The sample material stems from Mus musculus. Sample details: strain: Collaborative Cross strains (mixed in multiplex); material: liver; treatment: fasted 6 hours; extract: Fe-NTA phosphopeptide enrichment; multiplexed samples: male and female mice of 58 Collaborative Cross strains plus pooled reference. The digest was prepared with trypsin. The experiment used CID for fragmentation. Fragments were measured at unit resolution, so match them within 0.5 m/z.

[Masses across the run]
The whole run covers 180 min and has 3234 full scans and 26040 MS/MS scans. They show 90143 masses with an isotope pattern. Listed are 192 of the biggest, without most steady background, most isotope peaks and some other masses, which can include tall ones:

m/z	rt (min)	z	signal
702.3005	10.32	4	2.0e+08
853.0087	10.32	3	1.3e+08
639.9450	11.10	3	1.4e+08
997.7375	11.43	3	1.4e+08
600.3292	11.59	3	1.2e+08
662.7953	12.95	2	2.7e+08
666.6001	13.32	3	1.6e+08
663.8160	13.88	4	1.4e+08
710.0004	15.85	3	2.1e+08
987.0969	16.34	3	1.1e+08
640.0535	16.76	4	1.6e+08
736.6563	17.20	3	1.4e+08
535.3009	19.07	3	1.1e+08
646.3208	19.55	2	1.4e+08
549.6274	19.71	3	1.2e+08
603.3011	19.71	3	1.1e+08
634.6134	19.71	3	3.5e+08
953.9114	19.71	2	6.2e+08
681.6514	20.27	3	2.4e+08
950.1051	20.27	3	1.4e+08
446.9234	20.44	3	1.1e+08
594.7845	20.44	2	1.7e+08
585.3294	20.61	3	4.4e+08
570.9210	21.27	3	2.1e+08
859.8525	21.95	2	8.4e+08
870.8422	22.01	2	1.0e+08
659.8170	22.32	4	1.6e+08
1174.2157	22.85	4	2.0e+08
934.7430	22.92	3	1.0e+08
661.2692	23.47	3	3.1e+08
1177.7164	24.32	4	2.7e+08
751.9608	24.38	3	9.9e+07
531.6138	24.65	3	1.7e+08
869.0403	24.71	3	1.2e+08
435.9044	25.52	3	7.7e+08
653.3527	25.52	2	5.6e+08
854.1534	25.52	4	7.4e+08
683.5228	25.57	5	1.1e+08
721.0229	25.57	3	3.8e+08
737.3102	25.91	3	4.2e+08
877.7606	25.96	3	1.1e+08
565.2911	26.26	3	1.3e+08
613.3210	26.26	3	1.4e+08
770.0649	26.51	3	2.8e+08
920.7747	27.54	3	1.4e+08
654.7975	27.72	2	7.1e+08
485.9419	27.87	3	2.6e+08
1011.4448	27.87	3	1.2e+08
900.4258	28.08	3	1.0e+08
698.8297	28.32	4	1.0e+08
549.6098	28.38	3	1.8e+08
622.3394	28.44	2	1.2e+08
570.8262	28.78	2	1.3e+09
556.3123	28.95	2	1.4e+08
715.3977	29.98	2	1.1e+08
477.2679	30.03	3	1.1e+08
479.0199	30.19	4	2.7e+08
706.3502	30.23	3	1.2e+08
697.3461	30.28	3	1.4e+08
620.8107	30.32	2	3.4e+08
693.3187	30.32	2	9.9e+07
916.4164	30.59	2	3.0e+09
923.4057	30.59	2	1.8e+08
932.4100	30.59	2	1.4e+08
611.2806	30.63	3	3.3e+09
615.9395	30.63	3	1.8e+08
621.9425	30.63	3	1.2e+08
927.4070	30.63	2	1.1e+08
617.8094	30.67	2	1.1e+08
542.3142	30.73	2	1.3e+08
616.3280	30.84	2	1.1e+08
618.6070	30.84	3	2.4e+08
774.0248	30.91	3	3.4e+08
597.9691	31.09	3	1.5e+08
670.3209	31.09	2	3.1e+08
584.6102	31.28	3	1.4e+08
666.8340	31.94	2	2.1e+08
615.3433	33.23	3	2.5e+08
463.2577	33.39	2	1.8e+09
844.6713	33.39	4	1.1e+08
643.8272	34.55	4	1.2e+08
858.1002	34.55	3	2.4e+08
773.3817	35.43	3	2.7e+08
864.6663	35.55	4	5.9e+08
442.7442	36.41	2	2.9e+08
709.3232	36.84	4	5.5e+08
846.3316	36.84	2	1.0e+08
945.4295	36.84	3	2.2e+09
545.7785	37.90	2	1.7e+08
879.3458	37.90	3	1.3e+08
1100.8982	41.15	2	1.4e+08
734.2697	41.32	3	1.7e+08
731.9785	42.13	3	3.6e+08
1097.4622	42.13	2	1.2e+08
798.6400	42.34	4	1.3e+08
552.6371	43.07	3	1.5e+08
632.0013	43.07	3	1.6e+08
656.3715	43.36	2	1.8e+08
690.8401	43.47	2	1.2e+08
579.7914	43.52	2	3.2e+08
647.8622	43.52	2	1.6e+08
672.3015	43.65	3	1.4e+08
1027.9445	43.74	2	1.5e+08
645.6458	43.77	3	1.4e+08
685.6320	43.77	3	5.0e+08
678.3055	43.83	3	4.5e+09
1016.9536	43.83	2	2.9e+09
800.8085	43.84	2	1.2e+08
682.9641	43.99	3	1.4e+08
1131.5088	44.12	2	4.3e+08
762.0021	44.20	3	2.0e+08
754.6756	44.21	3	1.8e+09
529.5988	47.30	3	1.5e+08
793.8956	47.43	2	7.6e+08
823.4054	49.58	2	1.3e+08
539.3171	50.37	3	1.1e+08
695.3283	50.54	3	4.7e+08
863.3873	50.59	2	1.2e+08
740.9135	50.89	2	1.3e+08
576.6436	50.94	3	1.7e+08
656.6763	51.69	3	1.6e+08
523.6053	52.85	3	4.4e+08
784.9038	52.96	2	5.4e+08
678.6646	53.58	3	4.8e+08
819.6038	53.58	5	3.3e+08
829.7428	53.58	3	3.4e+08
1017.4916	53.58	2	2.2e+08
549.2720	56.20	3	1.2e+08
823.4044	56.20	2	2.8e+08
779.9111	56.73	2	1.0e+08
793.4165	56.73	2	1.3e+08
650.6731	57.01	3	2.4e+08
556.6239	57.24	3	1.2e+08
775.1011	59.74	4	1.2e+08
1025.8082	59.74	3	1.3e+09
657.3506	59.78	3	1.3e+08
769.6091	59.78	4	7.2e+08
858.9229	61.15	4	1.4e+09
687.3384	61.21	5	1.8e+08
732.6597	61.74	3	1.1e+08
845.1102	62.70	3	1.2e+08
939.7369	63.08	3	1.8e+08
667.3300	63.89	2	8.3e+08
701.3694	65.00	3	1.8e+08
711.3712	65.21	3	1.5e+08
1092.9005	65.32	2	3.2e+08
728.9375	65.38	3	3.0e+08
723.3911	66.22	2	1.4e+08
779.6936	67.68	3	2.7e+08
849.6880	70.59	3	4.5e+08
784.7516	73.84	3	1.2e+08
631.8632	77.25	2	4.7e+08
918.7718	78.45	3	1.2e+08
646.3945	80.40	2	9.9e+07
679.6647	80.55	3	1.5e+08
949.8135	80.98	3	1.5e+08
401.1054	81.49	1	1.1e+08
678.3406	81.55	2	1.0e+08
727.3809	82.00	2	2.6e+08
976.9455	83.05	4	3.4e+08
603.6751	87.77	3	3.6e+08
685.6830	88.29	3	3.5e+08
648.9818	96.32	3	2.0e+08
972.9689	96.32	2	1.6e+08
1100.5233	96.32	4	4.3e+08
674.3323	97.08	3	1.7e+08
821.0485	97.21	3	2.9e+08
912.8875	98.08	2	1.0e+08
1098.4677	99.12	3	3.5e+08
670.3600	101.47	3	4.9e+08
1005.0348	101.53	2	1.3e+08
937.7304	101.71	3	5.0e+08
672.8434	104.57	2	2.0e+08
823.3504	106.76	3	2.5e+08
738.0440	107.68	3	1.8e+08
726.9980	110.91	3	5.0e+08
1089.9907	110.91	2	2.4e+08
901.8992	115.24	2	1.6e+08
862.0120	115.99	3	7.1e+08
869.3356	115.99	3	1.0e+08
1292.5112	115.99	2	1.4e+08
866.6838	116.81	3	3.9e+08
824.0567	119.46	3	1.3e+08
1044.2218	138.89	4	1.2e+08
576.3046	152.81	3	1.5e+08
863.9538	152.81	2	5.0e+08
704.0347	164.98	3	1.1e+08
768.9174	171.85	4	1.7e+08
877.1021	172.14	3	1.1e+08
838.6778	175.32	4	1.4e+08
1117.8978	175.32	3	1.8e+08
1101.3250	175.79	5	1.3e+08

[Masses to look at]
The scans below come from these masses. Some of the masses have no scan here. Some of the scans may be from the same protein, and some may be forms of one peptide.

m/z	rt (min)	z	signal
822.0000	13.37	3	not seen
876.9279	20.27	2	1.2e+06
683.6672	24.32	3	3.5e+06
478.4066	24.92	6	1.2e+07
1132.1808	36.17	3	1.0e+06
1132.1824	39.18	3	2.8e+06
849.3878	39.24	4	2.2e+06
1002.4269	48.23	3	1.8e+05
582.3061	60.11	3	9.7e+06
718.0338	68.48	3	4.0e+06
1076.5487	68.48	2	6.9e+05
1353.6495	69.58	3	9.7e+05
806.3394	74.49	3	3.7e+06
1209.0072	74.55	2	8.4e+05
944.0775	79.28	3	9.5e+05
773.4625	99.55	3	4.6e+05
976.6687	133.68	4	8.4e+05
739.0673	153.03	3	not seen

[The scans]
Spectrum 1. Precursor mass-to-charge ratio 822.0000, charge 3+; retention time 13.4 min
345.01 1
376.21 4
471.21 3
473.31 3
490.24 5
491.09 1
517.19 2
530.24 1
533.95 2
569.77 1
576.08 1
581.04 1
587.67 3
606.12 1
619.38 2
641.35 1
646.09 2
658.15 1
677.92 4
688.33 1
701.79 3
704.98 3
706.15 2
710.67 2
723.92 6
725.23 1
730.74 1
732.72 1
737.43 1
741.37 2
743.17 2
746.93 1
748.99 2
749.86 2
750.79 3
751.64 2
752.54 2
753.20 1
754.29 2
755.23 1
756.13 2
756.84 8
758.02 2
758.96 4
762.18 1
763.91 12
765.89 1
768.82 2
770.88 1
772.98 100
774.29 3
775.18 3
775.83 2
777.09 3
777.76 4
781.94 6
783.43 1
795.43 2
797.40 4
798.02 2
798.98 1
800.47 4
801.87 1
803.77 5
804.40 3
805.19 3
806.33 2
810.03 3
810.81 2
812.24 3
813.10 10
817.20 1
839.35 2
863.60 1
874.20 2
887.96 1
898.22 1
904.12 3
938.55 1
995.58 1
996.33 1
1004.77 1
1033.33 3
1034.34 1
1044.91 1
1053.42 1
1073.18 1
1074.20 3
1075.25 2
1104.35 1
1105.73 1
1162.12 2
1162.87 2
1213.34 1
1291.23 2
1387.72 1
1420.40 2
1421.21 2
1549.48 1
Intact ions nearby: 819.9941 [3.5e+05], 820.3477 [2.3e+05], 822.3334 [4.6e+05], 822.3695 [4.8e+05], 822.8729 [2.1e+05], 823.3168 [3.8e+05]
Ion assignments:
| m/z | ion |
|---|---|
| 376.21 | y1 |
| 490.24 | y2 |
| 1033.33 | b7 |
| 1420.40 | b10 |
| 710.67 | b10^2 |
| 473.31 | y2-NH3 |
| 701.79 | b10-H2O^2 |
| 491.09 | y2 isotope |
| 1034.34 | b7 isotope |
| 1421.21 | b10 isotope |
Best candidate: [+229.1629]-DGDEEEEEEEEES[+79.9663]ENK[+229.1629] [high, 90%]

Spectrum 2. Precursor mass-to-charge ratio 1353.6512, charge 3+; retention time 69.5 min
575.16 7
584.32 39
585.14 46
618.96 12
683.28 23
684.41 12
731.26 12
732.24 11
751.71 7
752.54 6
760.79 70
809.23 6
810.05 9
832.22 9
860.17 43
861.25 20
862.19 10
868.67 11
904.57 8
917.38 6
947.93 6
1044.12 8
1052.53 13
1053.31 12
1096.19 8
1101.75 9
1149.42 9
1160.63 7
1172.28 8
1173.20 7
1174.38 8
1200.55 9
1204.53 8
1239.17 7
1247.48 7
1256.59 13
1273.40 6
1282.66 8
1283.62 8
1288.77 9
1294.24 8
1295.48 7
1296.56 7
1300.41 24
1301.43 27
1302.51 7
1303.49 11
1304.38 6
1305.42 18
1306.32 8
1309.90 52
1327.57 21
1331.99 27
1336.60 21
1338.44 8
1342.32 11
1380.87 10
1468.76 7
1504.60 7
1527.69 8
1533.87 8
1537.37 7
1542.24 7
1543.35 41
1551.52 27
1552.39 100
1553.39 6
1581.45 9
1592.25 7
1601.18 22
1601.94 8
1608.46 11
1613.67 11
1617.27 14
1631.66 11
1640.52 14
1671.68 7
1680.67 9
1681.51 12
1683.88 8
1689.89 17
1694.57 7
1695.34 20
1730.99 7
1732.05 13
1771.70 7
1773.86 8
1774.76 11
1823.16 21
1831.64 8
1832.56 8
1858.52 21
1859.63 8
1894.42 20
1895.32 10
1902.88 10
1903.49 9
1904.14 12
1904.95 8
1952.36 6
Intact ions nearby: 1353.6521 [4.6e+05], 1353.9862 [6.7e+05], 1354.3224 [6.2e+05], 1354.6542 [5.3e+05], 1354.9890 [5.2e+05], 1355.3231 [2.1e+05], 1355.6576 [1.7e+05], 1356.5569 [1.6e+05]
Ion assignments:
| m/z | ion |
|---|---|
| 683.28 | y7 |
| 584.32 | y12^2 |
| 809.23 | y16^2 |
| 917.38 | y18^2 |
| 1101.75 | y22^2 |
| 1331.99 | y28^2 |
| 1551.52 | y32^2 |
| 1823.16 | y37^2 |
| 731.26 | b5 |
| 860.17 | b6 |
| 1172.28 | b9 |
| 1300.41 | b10 |
| 1468.76 | b12 |
| 1149.42 | y12-H2O |
| 760.79 | y16-H3PO4^2 |
| 1096.19 | y23-H3PO4^2 |
| 585.14 | b4-H2O |
| 1527.69 | a13 |
| 1671.68 | a15 |
| 684.41 | y7 isotope |
| 861.25 | b6 isotope |
| 1173.20 | b9 isotope |
Best candidate: [+229.1629]-ANSTQEPSQQPASSGASPLSASEGPES[+79.9663]PGSSRPAVAGLR [high, 95%]

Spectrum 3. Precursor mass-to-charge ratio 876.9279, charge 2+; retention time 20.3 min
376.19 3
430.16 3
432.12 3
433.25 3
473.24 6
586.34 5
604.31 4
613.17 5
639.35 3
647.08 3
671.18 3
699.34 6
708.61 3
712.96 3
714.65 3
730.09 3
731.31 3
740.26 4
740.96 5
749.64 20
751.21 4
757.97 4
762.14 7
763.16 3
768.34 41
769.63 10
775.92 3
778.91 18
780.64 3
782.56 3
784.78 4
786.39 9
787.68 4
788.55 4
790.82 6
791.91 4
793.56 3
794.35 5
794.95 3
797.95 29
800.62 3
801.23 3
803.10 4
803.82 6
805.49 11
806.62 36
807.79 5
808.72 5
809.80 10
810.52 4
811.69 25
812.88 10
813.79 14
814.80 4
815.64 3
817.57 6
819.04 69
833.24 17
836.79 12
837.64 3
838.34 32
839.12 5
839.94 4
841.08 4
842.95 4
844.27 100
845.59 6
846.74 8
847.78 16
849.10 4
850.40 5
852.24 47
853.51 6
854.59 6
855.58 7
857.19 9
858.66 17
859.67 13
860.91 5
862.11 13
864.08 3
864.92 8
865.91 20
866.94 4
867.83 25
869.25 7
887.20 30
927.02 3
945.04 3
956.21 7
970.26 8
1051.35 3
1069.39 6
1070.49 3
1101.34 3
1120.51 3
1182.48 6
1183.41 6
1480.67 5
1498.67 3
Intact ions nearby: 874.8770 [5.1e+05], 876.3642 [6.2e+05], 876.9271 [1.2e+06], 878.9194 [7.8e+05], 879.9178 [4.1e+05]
Ion assignments:
| m/z | ion |
|---|---|
| 586.34 | b3 |
| 699.34 | b4 |
| 786.39 | b5 |
| 604.31 | y6-H3PO4 |
| 1069.39 | y11-H3PO4 |
| 768.34 | b5-H2O |
| 769.63 | b5-NH3 |
| 1120.51 | b9-H3PO4 |
| 1480.67 | b13-H3PO4 |
| 855.58 | a6 |
| 867.83 | prec-H2O^2 |
| 1070.49 | y11-H3PO4 isotope |
Best candidate: [+229.1629]-AERLSPPAS[+79.9663]SGSER [very low, 35%]; or [+229.1629]-AERLSPPASSGS[+79.9663]ER [very low, 30%]; or [+229.1629]-AERLSPPASS[+79.9663]GSER [very low, 25%]; or [+229.1629]-AERLS[+79.9663]PPASSGSER [very low, 5%]
The doubt is over which residue is modified.

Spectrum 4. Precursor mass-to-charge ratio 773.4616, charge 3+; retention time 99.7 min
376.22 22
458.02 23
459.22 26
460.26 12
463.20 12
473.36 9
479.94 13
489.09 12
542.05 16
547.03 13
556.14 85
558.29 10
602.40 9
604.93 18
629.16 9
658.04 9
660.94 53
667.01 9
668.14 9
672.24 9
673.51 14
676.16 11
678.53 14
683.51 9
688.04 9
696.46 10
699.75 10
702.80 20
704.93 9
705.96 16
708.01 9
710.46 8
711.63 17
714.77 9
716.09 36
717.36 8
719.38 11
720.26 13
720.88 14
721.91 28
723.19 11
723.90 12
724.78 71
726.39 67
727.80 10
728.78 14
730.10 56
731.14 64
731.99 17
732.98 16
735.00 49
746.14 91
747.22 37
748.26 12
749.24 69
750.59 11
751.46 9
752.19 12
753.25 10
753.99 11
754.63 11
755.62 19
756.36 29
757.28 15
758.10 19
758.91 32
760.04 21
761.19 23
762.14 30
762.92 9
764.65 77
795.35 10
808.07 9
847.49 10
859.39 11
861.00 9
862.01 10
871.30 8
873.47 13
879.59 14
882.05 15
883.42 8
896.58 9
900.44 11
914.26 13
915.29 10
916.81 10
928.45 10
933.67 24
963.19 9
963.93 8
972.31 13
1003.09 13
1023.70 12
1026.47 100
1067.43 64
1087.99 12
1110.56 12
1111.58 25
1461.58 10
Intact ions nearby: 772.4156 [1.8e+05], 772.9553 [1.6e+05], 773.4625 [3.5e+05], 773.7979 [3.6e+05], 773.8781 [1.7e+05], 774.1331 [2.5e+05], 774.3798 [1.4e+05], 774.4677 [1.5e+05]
Ion assignments:
| m/z | ion |
|---|---|
| 376.22 | y1 |
| 463.20 | y2 |
| 730.10 | y5 |
| 1111.58 | y8 |
| 556.14 | y8^2 |
| 1110.56 | b6 |
| 660.94 | b8^2 |
| 711.63 | b9^2 |
| 928.45 | b13^2 |
| 900.44 | y7-H3PO4 |
| 746.14 | b10-H3PO4^2 |
| 458.02 | b2 or b4^2 |
Best candidate: [+229.1629]-EVVK[+229.1629]PVPITS[+79.9663]PAVSK[+229.1629] [high, 90%]; or [+229.1629]-EVVK[+229.1629]PVPIT[+79.9663]SPAVSK[+229.1629] [very low, 5%]
The doubt is over which residue is modified.

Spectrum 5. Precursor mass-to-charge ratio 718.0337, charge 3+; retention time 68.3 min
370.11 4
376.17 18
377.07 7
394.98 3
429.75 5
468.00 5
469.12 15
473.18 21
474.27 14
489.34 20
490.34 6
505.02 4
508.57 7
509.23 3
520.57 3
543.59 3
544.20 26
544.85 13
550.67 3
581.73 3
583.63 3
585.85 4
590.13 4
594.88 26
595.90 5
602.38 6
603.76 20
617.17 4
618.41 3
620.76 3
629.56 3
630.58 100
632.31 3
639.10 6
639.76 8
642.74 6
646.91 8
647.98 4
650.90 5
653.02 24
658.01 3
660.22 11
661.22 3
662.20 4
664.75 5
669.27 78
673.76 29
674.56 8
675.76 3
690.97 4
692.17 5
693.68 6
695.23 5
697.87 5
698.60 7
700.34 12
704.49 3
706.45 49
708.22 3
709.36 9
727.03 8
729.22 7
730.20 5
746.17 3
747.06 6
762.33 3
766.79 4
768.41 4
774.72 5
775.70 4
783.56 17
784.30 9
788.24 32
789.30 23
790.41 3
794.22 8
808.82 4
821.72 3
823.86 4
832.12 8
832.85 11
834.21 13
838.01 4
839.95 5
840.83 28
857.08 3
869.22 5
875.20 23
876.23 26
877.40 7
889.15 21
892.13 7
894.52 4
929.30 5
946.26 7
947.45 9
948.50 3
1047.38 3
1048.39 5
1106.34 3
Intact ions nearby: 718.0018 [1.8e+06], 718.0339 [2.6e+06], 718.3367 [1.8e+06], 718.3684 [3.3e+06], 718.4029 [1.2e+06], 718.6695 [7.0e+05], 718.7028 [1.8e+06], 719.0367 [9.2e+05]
Ion assignments:
| m/z | ion |
|---|---|
| 788.24 | y8 |
| 875.20 | y9 |
| 946.26 | y10 |
| 1047.38 | y11 |
| 468.00 | b2 |
| 662.20 | b4 |
| 876.23 | b6 |
| 947.45 | b7 |
| 370.11 | b2-H3PO4 |
| 673.76 | b12-H2O^2 |
| 594.88 | b10-H2O^2 or y13-NH3^2 |
| 603.76 | b10^2 or y13^2 |
| 948.50 | b7 isotope |
Best candidate: [+229.1629]-AS[+79.9663]PPTLASATASPTATATAR [high, 85%]; or [+229.1629]-ASPPTLAS[+79.9663]ATASPTATATAR [very low, 5%]
The doubt is over which residue is modified.

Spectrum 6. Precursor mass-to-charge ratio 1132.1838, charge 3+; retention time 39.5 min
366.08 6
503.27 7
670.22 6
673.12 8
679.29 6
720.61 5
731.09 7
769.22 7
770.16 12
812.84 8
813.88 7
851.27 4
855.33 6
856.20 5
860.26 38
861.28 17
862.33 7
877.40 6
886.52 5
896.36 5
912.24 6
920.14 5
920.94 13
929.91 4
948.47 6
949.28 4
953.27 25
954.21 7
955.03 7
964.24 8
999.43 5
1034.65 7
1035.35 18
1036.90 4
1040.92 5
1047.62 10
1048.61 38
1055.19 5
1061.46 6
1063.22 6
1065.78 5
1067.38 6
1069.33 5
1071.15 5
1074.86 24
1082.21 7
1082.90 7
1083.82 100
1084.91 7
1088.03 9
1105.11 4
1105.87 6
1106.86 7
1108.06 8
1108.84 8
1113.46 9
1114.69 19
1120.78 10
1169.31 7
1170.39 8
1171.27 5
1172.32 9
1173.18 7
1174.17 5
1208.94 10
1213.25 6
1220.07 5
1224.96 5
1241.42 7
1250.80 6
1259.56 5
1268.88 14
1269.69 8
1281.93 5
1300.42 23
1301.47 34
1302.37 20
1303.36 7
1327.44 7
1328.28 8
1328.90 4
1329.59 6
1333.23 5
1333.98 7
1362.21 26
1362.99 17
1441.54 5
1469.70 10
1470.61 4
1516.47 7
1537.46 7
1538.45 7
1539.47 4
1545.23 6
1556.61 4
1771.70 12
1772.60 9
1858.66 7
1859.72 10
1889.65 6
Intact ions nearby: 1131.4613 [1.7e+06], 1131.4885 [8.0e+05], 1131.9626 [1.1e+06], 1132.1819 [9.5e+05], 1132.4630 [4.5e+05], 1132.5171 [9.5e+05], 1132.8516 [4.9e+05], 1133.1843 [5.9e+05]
Compared with scan 2, this peptide measures about 664.40 Da lighter. Shared peaks include scan 2's b5, b6, b9 and b10.
Ion assignments:
| m/z | ion |
|---|---|
| 503.27 | y5 |
| 670.22 | y6 |
| 896.36 | y8 |
| 953.27 | y9 |
| 1082.21 | y10 |
| 1169.31 | y11 |
| 1327.44 | y13 |
| 1537.46 | y15 |
| 812.84 | y16^2 |
| 1047.62 | y22^2 |
| 731.09 | b5 |
| 860.26 | b6 |
| 1172.32 | b9 |
| 1300.42 | b10 |
| 1113.46 | b21^2 |
| 855.33 | y9-H3PO4 |
| 1170.39 | y25-H3PO4^2 |
| 1441.54 | y30-H3PO4^2 |
| 861.28 | b6 isotope |
| 954.21 | y9 isotope |
| 1173.18 | b9 isotope |
| 1538.45 | y15 isotope |
Best candidate: [+229.1629]-ANSTQEPSQQPASSGASPLSASEGPES[+79.9663]PGSSR [high, 90%]; or [+229.1629]-ANSTQEPSQQPASSGASPLSASEGPESPGS[+79.9663]SR [very low, 5%]; or [+229.1629]-ANSTQEPSQQPASSGASPLSASEGPESPGSS[+79.9663]R [very low, 5%]
The doubt is over which residue is modified.

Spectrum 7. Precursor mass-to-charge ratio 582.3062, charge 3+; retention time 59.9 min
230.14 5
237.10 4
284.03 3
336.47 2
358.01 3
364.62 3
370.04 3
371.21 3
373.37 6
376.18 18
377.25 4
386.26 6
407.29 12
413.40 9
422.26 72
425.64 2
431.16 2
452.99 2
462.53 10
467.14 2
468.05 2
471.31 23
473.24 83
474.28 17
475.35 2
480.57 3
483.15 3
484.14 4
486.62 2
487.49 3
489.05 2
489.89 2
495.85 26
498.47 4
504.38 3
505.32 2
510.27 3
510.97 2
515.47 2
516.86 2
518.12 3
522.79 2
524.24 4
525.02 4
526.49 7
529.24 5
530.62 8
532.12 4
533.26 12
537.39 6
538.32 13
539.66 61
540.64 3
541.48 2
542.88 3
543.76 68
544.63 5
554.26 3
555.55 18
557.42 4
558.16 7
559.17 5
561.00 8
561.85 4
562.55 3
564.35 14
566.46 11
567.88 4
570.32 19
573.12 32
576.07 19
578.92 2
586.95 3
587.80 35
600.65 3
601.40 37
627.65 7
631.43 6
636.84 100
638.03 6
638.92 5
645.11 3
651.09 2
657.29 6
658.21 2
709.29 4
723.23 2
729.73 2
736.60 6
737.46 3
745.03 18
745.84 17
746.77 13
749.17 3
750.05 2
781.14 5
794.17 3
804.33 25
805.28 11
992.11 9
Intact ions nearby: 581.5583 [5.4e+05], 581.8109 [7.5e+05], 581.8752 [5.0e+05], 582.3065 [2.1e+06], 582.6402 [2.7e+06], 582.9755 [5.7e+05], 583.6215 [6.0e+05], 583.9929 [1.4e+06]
Ion assignments:
| m/z | ion |
|---|---|
| 376.18 | y1 |
| 473.24 | y2 |
| 657.29 | y4 |
| 804.33 | y5 |
| 484.14 | b2 |
| 471.31 | b6^2 |
| 601.40 | b8^2 |
| 636.84 | b9^2 |
| 364.62 | b5-H3PO4^2 |
| 422.26 | b6-H3PO4^2 |
| 495.85 | b7-H3PO4^2 |
| 587.80 | b9-H3PO4^2 |
| 377.25 | y1 isotope |
| 474.28 | y2 isotope |
| 658.21 | y4 isotope |
| 805.28 | y5 isotope |
Best candidate: [+229.1629]-SS[+79.9663]REGDFLAPK[+229.1629] [moderate, 70%]; or [+229.1629]-S[+79.9663]SREGDFLAPK[+229.1629] [very low, 15%]
The doubt is over which residue is modified.

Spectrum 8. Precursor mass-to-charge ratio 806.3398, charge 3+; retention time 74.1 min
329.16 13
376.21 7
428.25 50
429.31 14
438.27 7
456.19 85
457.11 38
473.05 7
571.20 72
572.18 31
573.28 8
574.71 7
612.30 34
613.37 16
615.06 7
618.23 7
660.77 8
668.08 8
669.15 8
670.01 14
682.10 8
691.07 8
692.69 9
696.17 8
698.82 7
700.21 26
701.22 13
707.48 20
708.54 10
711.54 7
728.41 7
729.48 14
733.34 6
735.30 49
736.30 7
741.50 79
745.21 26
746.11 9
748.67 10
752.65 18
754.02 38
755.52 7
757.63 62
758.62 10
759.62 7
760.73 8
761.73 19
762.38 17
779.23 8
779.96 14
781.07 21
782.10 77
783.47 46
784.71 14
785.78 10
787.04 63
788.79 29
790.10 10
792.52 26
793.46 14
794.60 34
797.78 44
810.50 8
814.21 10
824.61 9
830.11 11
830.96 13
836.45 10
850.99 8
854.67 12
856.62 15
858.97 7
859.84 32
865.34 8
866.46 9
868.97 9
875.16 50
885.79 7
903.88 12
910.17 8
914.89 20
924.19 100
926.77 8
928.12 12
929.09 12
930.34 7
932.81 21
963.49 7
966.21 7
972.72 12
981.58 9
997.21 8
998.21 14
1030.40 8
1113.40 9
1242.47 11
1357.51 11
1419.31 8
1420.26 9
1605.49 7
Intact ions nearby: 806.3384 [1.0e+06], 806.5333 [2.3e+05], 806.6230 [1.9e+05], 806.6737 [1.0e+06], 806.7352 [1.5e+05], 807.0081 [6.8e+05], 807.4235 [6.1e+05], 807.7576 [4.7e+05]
Ion assignments:
| m/z | ion |
|---|---|
| 456.19 | y4 |
| 571.20 | y5 |
| 700.21 | y6 |
| 854.67 | y14^2 |
| 329.16 | b1 |
| 428.25 | b2 |
| 612.30 | b4 |
| 745.21 | b11^2 |
| 859.84 | b13^2 |
| 924.19 | b14^2 |
| 981.58 | b15^2 |
| 438.27 | y4-H2O |
| 696.17 | b11-H3PO4^2 |
| 754.02 | b12-H3PO4^2 |
| 810.50 | b13-H3PO4^2 |
| 875.16 | b14-H3PO4^2 |
| 914.89 | b14-H2O^2 |
| 932.81 | b15-H3PO4^2 |
| 963.49 | a7 |
| 429.31 | b2 isotope |
| 572.18 | y5 isotope |
| 613.37 | b4 isotope |
| 701.22 | y6 isotope |
Best candidate: [+229.1629]-VVPSPDS[+79.9663]DS[+79.9663]DTDLEDPSPR [low, 45%]; or [+229.1629]-VVPSPDS[+79.9663]DSDT[+79.9663]DLEDPSPR [very low, 25%]; or [+229.1629]-VVPS[+79.9663]PDSDS[+79.9663]DTDLEDPSPR [very low, 10%]; or [+229.1629]-VVPS[+79.9663]PDS[+79.9663]DSDTDLEDPSPR [very low, 5%]
The doubt is over which residue is modified.

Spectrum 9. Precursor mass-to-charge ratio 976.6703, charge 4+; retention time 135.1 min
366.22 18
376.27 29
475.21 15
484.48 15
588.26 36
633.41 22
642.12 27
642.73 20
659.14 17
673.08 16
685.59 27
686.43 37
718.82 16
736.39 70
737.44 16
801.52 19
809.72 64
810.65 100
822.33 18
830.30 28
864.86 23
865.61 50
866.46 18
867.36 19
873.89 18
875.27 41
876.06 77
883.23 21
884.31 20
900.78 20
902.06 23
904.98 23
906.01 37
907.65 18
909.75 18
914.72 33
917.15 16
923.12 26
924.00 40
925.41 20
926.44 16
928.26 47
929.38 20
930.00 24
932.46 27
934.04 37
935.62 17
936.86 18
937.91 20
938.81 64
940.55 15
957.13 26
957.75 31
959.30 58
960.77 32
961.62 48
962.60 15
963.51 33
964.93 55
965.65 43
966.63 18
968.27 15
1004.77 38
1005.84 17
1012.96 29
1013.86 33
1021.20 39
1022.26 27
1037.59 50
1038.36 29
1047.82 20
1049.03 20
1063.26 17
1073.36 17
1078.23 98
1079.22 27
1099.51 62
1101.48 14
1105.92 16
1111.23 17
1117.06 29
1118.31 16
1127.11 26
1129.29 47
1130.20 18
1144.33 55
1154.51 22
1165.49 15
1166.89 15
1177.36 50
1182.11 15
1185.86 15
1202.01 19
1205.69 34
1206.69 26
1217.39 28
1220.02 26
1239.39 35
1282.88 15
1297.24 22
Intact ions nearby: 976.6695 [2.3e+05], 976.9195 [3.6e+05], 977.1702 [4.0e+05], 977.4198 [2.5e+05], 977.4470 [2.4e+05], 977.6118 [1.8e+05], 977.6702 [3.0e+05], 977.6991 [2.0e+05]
Ion assignments:
| m/z | ion |
|---|---|
| 376.27 | y1 |
| 588.26 | y3 |
| 1154.51 | y9 |
| 1012.96 | y17^2 |
| 1185.86 | y20^2 |
| 876.06 | b15^2 |
| 940.55 | b16^2 |
| 1004.77 | b18^2 |
| 718.82 | b13-H3PO4^2 or y18^3 |
Best candidate: [+42.0106]-M[+15.9949]NGPVDGLC[+57.0215]DHS[+79.9663]LSEEGAFMFTSESVGEGHPDK[+229.1629] [low, 45%]; or [+42.0106]-MNGPVDGLC[+57.0215]DHS[+79.9663]LSEEGAFM[+15.9949]FTSESVGEGHPDK[+229.1629] [very low, 25%]; or [+42.0106]-M[+15.9949]NGPVDGLC[+57.0215]DHSLS[+79.9663]EEGAFMFTSESVGEGHPDK[+229.1629] [very low, 25%]
The doubt is over which residue is modified.

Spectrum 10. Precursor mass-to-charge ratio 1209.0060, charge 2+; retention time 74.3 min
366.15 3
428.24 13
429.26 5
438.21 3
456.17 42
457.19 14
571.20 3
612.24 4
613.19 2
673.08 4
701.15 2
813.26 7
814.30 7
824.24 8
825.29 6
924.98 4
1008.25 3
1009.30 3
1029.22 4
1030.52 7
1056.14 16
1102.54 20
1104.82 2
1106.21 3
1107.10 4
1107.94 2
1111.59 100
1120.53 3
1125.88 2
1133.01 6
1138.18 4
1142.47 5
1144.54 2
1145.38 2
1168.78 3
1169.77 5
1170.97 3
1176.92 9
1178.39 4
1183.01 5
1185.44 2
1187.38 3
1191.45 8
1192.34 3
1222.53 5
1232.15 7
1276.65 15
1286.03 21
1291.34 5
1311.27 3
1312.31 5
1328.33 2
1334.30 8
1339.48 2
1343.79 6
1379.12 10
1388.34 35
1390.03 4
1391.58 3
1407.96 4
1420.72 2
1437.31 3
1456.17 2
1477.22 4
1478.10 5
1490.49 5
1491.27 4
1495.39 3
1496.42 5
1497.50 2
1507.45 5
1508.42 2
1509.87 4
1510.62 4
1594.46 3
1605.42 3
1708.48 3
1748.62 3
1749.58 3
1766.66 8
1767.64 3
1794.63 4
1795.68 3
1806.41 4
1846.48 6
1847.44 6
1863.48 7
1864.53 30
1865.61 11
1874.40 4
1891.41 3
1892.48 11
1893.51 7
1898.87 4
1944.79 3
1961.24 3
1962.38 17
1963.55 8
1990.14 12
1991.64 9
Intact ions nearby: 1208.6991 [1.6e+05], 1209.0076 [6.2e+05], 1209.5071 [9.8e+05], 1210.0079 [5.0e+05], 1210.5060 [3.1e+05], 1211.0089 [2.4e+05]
Ion assignments:
| m/z | ion |
|---|---|
| 456.17 | y4 |
| 571.20 | y5 |
| 813.26 | y7 |
| 1144.54 | y10 |
| 1311.27 | y11 |
| 1708.48 | y14 |
| 1892.48 | y16 |
| 428.24 | b2 |
| 612.24 | b4 |
| 824.24 | b6 |
| 1388.34 | b10 |
| 1846.48 | b14 |
| 438.21 | y4-H2O |
| 1328.33 | y12-H3PO4 |
| 1495.39 | y13-H3PO4 |
| 1794.63 | y16-H3PO4 |
| 1008.25 | b8-H3PO4 |
| 1391.58 | b11-H3PO4 |
| 1748.62 | b14-H3PO4 |
| 1863.48 | b15-H3PO4 |
| 429.26 | b2 isotope |
| 457.19 | y4 isotope |
| 1749.58 | b14-H3PO4 isotope |
| 1795.68 | y16-H3PO4 isotope |
| 1847.44 | b14 isotope |
| 1893.51 | y16 isotope |
Best candidate: [+229.1629]-VVPSPDS[+79.9663]DS[+79.9663]DTDLEDPSPR [high, 85%]; or [+229.1629]-VVPS[+79.9663]PDSDS[+79.9663]DTDLEDPSPR [very low, 10%]
The doubt is over which residue is modified.

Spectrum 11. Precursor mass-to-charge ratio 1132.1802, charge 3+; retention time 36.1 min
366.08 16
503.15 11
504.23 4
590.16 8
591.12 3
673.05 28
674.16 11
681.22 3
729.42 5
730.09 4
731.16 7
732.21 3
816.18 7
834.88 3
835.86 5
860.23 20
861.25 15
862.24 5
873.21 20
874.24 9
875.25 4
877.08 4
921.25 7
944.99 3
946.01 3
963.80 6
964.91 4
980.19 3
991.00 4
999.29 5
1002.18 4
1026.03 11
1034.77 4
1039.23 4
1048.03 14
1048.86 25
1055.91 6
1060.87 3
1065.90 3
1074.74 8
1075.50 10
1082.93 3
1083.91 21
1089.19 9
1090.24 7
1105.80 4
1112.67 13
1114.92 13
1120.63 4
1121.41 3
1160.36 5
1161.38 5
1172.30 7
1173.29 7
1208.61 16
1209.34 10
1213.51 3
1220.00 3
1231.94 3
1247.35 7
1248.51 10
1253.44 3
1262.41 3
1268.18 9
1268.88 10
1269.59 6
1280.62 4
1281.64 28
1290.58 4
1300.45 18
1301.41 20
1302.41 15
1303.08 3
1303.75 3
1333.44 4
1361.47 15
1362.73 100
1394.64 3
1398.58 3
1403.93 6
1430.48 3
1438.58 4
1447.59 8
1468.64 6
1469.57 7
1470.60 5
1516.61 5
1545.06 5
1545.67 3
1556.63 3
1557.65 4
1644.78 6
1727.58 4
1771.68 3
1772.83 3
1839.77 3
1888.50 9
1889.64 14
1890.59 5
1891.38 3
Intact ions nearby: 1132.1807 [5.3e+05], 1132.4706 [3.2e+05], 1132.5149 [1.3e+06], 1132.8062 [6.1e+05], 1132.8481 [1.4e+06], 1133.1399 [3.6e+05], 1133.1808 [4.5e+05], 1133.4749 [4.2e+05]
Ion assignments:
| m/z | ion |
|---|---|
| 503.15 | y5 |
| 590.16 | y6 |
| 816.18 | y8 |
| 873.21 | y9 |
| 1002.18 | y10 |
| 1089.19 | y11 |
| 1160.36 | y12 |
| 1247.35 | y13 |
| 963.80 | y20^2 |
| 1048.03 | y22^2 |
| 1268.18 | y26^2 |
| 731.16 | b5 |
| 366.08 | b5^2 |
| 860.23 | b6 |
| 1172.30 | b9 |
| 1300.45 | b10 |
| 1468.64 | b12 |
| 1074.74 | b19^2 |
| 504.23 | y5 isotope |
| 591.12 | y6 isotope |
| 732.21 | b5 isotope |
| 874.24 | y9 isotope |
| 1090.24 | y11 isotope |
Best candidate: [+229.1629]-ANSTQEPSQQPASSGAS[+79.9663]PLSASEGPESPGSSR [low, 45%]; or [+229.1629]-ANSTQEPSQQPAS[+79.9663]SGASPLSASEGPESPGSSR [very low, 30%]; or [+229.1629]-ANSTQEPSQQPASS[+79.9663]GASPLSASEGPESPGSSR [very low, 25%]
The doubt is over which residue is modified.

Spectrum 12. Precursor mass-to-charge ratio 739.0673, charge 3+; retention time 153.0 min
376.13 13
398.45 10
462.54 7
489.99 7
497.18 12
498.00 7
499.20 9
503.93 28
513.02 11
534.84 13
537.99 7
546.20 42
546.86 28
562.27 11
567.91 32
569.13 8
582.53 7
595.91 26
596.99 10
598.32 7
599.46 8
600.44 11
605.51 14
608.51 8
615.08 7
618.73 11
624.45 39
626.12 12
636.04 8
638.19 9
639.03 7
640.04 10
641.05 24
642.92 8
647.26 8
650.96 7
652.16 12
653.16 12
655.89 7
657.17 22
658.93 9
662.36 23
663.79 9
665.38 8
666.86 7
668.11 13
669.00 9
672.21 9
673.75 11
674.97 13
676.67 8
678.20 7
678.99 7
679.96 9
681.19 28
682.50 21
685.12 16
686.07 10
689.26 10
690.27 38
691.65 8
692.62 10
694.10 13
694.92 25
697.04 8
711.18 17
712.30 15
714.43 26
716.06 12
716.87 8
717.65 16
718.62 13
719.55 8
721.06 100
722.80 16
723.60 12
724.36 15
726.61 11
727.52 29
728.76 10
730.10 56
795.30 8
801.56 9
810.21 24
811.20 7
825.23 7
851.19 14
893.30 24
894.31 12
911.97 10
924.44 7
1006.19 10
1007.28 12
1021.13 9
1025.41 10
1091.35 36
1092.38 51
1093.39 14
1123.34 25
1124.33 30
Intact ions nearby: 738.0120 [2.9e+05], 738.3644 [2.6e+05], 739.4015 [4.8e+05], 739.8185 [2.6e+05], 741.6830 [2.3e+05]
Ion assignments:
| m/z | ion |
|---|---|
| 567.91 | y5 |
| 681.19 | y6 |
| 810.21 | y7 |
| 1091.35 | y10 |
| 546.20 | y10^2 |
| 595.91 | y11^2 |
| 652.16 | y12^2 |
| 624.45 | y17^3 |
| 1123.34 | b8 |
| 598.32 | b4-H3PO4 |
| 678.20 | b4-H2O |
| 1007.28 | b7-NH3 |
| 1025.41 | b8-H3PO4 |
| 811.20 | y7 isotope |
Best candidate: [+229.1629]-IS[+79.9663]SVQSIVPALEIANAHR via the M+1 peak [low, 45%]; or [+229.1629]-ISSVQS[+79.9663]IVPALEIANAHR via the M+1 peak [very low, 25%]; or [+229.1629]-ISS[+79.9663]VQSIVPALEIANAHR via the M+1 peak [very low, 20%]
The doubt is over which residue is modified.

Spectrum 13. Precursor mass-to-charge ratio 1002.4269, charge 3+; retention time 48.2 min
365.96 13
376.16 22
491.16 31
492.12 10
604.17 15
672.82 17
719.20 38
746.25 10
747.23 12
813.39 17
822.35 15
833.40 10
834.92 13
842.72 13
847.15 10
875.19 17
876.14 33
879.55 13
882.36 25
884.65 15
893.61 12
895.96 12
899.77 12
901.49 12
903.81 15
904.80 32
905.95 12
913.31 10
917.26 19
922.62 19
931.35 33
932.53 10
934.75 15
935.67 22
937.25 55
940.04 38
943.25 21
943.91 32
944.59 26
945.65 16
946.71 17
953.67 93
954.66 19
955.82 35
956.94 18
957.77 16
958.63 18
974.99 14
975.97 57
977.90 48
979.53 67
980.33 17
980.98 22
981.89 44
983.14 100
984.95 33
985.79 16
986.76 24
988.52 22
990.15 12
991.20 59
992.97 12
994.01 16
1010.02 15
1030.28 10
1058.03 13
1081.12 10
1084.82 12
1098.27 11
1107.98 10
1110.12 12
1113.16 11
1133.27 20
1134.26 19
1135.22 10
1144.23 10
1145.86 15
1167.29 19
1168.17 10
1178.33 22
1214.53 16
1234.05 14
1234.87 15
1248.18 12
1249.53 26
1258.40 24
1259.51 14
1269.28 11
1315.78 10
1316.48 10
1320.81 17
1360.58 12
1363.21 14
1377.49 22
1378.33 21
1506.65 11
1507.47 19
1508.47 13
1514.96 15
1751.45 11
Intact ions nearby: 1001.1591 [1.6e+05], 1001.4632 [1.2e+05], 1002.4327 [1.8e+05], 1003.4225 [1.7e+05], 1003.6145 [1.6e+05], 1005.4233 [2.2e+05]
Ion assignments:
| m/z | ion |
|---|---|
| 376.16 | y1 |
| 491.16 | y2 |
| 604.17 | y3 |
| 719.20 | y4 |
| 882.36 | y5 |
| 879.55 | y12^2 |
| 937.25 | y13^2 |
| 746.25 | b4 |
| 875.19 | b5 |
| 1133.27 | b7 |
| 1377.49 | b9 |
| 1506.65 | b10 |
| 876.14 | b12^2 |
| 940.04 | b13^2 |
| 931.35 | b13-H2O^2 |
| 492.12 | y2 isotope |
| 1378.33 | b9 isotope |
Best candidate: [+229.1629]-EEEEEEEDEEDEEEDYDLDK[+229.1629] [high, 90%]

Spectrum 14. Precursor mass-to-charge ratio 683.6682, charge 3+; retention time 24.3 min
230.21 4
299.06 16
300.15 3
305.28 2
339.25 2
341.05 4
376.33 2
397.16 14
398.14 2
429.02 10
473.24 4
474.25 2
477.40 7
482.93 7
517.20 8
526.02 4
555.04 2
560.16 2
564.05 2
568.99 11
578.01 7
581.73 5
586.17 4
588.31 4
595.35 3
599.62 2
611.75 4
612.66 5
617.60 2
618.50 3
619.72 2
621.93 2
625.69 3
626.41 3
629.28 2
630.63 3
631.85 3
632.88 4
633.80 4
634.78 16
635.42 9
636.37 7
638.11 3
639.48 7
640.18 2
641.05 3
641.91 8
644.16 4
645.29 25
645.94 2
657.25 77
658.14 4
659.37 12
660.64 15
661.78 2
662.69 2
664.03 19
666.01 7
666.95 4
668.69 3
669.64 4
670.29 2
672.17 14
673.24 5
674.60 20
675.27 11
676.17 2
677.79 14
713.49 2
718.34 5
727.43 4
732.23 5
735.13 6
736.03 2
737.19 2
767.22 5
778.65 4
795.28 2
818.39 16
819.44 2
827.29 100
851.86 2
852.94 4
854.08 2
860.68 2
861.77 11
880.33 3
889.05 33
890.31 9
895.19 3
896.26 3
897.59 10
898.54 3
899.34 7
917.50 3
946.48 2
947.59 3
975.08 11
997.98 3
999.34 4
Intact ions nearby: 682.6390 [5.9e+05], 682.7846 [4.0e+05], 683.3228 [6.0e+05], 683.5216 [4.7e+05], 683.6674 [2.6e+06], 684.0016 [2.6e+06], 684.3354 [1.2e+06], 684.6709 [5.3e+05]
Ion assignments:
| m/z | ion |
|---|---|
| 517.20 | y5 |
| 588.31 | y6 |
| 659.37 | y7 |
| 641.91 | y12^2 |
| 827.29 | y15^2 |
| 397.16 | b1 |
| 568.99 | y11-H2O^2 |
| 889.05 | b15-H3PO4^2 |
| 677.79 | prec-H2O^3 |
| 398.14 | b1 isotope |
Best candidate: [+229.1629]-S[+79.9663]PSWQRPNQAAPSTGR [high, 90%]; or [+229.1629]-SPS[+79.9663]WQRPNQAAPSTGR [very low, 5%]
The doubt is over which residue is modified.

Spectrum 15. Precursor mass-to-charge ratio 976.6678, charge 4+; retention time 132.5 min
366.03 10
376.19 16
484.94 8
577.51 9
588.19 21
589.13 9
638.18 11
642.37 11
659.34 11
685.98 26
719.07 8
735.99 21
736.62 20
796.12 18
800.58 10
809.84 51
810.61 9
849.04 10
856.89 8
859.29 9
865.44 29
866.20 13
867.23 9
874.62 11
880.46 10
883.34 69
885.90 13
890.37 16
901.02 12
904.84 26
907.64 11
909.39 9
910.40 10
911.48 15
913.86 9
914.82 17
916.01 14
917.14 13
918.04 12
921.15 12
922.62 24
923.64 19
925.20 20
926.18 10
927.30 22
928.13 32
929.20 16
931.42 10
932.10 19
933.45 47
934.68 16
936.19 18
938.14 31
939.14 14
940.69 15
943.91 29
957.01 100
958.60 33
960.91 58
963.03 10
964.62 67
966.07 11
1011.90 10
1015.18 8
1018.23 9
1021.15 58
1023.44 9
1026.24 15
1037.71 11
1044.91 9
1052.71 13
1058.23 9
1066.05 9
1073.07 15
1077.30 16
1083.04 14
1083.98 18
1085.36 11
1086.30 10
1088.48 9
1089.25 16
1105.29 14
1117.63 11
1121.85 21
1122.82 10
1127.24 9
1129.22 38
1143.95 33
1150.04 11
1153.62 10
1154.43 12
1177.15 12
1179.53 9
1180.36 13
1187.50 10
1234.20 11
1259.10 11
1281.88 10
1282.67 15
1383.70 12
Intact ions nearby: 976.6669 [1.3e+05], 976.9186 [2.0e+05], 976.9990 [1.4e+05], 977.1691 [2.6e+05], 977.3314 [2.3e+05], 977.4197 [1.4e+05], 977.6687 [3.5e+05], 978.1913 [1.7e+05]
Ion assignments:
| m/z | ion |
|---|---|
| 376.19 | y1 |
| 588.19 | y3 |
| 911.48 | y6 |
| 809.84 | y13^2 |
| 957.01 | y15^2 |
| 1150.04 | y19^2 |
| 960.91 | b17^2 |
| 883.34 | b16-H3PO4^2 or y14^2 |
| 1021.15 | y17^2 or b19-H3PO4^2 |
| 589.13 | y3 isotope |
Best candidate: [+42.0106]-MNGPVDGLC[+57.0215]DHS[+79.9663]LSEEGAFM[+15.9949]FTSESVGEGHPDK[+229.1629] [low, 60%]; or [+42.0106]-MNGPVDGLC[+57.0215]DHSLS[+79.9663]EEGAFM[+15.9949]FTSESVGEGHPDK[+229.1629] [low, 40%]
The doubt is over which residue is modified.

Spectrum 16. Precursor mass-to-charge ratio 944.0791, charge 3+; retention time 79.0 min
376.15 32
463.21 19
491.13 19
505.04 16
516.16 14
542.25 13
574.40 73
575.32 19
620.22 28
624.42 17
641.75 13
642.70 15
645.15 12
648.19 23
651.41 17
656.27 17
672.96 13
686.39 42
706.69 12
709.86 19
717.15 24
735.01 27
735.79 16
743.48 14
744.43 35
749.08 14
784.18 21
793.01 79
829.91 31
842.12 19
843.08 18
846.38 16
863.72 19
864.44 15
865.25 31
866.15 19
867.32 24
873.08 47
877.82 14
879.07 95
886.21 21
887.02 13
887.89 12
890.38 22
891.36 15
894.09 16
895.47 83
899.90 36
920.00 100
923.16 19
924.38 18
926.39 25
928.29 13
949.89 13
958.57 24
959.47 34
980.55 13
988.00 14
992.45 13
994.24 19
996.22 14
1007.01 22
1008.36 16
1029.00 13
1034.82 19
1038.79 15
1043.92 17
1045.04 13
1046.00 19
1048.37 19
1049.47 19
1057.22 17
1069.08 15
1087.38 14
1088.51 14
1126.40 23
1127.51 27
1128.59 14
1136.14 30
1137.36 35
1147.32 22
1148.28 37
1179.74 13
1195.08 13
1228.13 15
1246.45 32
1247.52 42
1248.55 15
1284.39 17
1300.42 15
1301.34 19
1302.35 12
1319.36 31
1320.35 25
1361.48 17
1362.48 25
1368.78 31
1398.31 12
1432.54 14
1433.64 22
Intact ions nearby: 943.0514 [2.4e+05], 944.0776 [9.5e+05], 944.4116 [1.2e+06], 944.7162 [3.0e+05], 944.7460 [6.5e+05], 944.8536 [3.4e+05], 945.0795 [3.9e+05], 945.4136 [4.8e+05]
Ion assignments:
| m/z | ion |
|---|---|
| 376.15 | y1 |
| 491.13 | y2 |
| 620.22 | y3 |
| 864.44 | y5 |
| 1398.31 | y9 |
| 793.01 | y11^2 |
| 542.25 | b3 |
| 656.27 | b4 |
| 1048.37 | b7 |
| 574.40 | b8^2 |
| 1246.45 | b9 |
| 1361.48 | b10 |
| 1432.54 | b11 |
| 1228.13 | b19^2 |
| 1300.42 | y9-H3PO4 |
| 686.39 | y10-H3PO4^2 |
| 899.90 | y14-H3PO4^2 |
| 992.45 | b16-H3PO4^2 |
Best candidate: [+229.1629]-NVVNYDNVVDAGS[+79.9663]ET[+79.9663]DEEDK[+229.1629] [very high, 99%]

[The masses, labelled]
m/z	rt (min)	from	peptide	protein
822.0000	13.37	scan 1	[+229.1629]-DGDEEEEEEEEES[+79.9663]ENK[+229.1629]	Zeb2
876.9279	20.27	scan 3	[+229.1629]-AERLSPPAS[+79.9663]SGSER (site uncertain)	Mlxipl
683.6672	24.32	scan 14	[+229.1629]-S[+79.9663]PSWQRPNQAAPSTGR (site uncertain)	Pdlim5
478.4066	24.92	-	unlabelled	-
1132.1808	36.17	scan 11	[+229.1629]-ANSTQEPSQQPASSGAS[+79.9663]PLSASEGPESPGSSR (site uncertain)	Pdlim5
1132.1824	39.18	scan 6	[+229.1629]-ANSTQEPSQQPASSGASPLSASEGPES[+79.9663]PGSSR (site uncertain)	Pdlim5
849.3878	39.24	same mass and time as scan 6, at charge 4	[+229.1629]-ANSTQEPSQQPASSGASPLSASEGPES[+79.9663]PGSSR (site uncertain)	Pdlim5
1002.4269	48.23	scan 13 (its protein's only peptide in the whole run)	[+229.1629]-EEEEEEEDEEDEEEDYDLDK[+229.1629]	Aplp2 (rests on one peptide)
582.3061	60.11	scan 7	[+229.1629]-SS[+79.9663]REGDFLAPK[+229.1629] (site uncertain)	Mlxipl
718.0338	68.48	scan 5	[+229.1629]-AS[+79.9663]PPTLASATASPTATATAR (site uncertain)	Mlxipl
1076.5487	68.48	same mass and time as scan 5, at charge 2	[+229.1629]-AS[+79.9663]PPTLASATASPTATATAR (site uncertain)	Mlxipl
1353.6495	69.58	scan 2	[+229.1629]-ANSTQEPSQQPASSGASPLSASEGPES[+79.9663]PGSSRPAVAGLR	a variant or close relative of Pdlim5
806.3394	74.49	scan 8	[+229.1629]-VVPSPDS[+79.9663]DS[+79.9663]DTDLEDPSPR (site uncertain)	Mlxipl
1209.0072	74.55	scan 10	[+229.1629]-VVPSPDS[+79.9663]DS[+79.9663]DTDLEDPSPR (site uncertain)	Mlxipl
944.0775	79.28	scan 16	[+229.1629]-NVVNYDNVVDAGS[+79.9663]ET[+79.9663]DEEDK[+229.1629]	Zeb2
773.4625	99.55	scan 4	[+229.1629]-EVVK[+229.1629]PVPITS[+79.9663]PAVSK[+229.1629] (site uncertain)	Pdlim5
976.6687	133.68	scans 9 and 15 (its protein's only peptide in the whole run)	[+42.0106]-MNGPVDGLC[+57.0215]DHS[+79.9663]LSEEGAFM[+15.9949]FTSESVGEGHPDK[+229.1629] (site uncertain)	Mat1a (rests on one peptide)
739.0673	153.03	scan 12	[+229.1629]-IS[+79.9663]SVQSIVPALEIANAHR via the M+1 peak (site uncertain)	Hspd1

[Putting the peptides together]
- Scans 1 and 16: 2 peptides of Zinc finger E-box-binding homeobox 2 (Zeb2, Q9R0G7). These scans cover residues 24-43 and 1155-1170 of its 1215 residues.
- Scans 2, 4, 6, 11 and 14: 4 peptides of PDZ and LIM domain protein 5 (Pdlim5, Q8CI51) or of its close relatives.
- Scans 3, 5, 7, 8 and 10: 4 peptides of Carbohydrate-responsive element-binding protein (Mlxipl, Q99MZ3). These scans cover residues 17-35, 195-205, 513-532 and 610-623 of its 864 residues.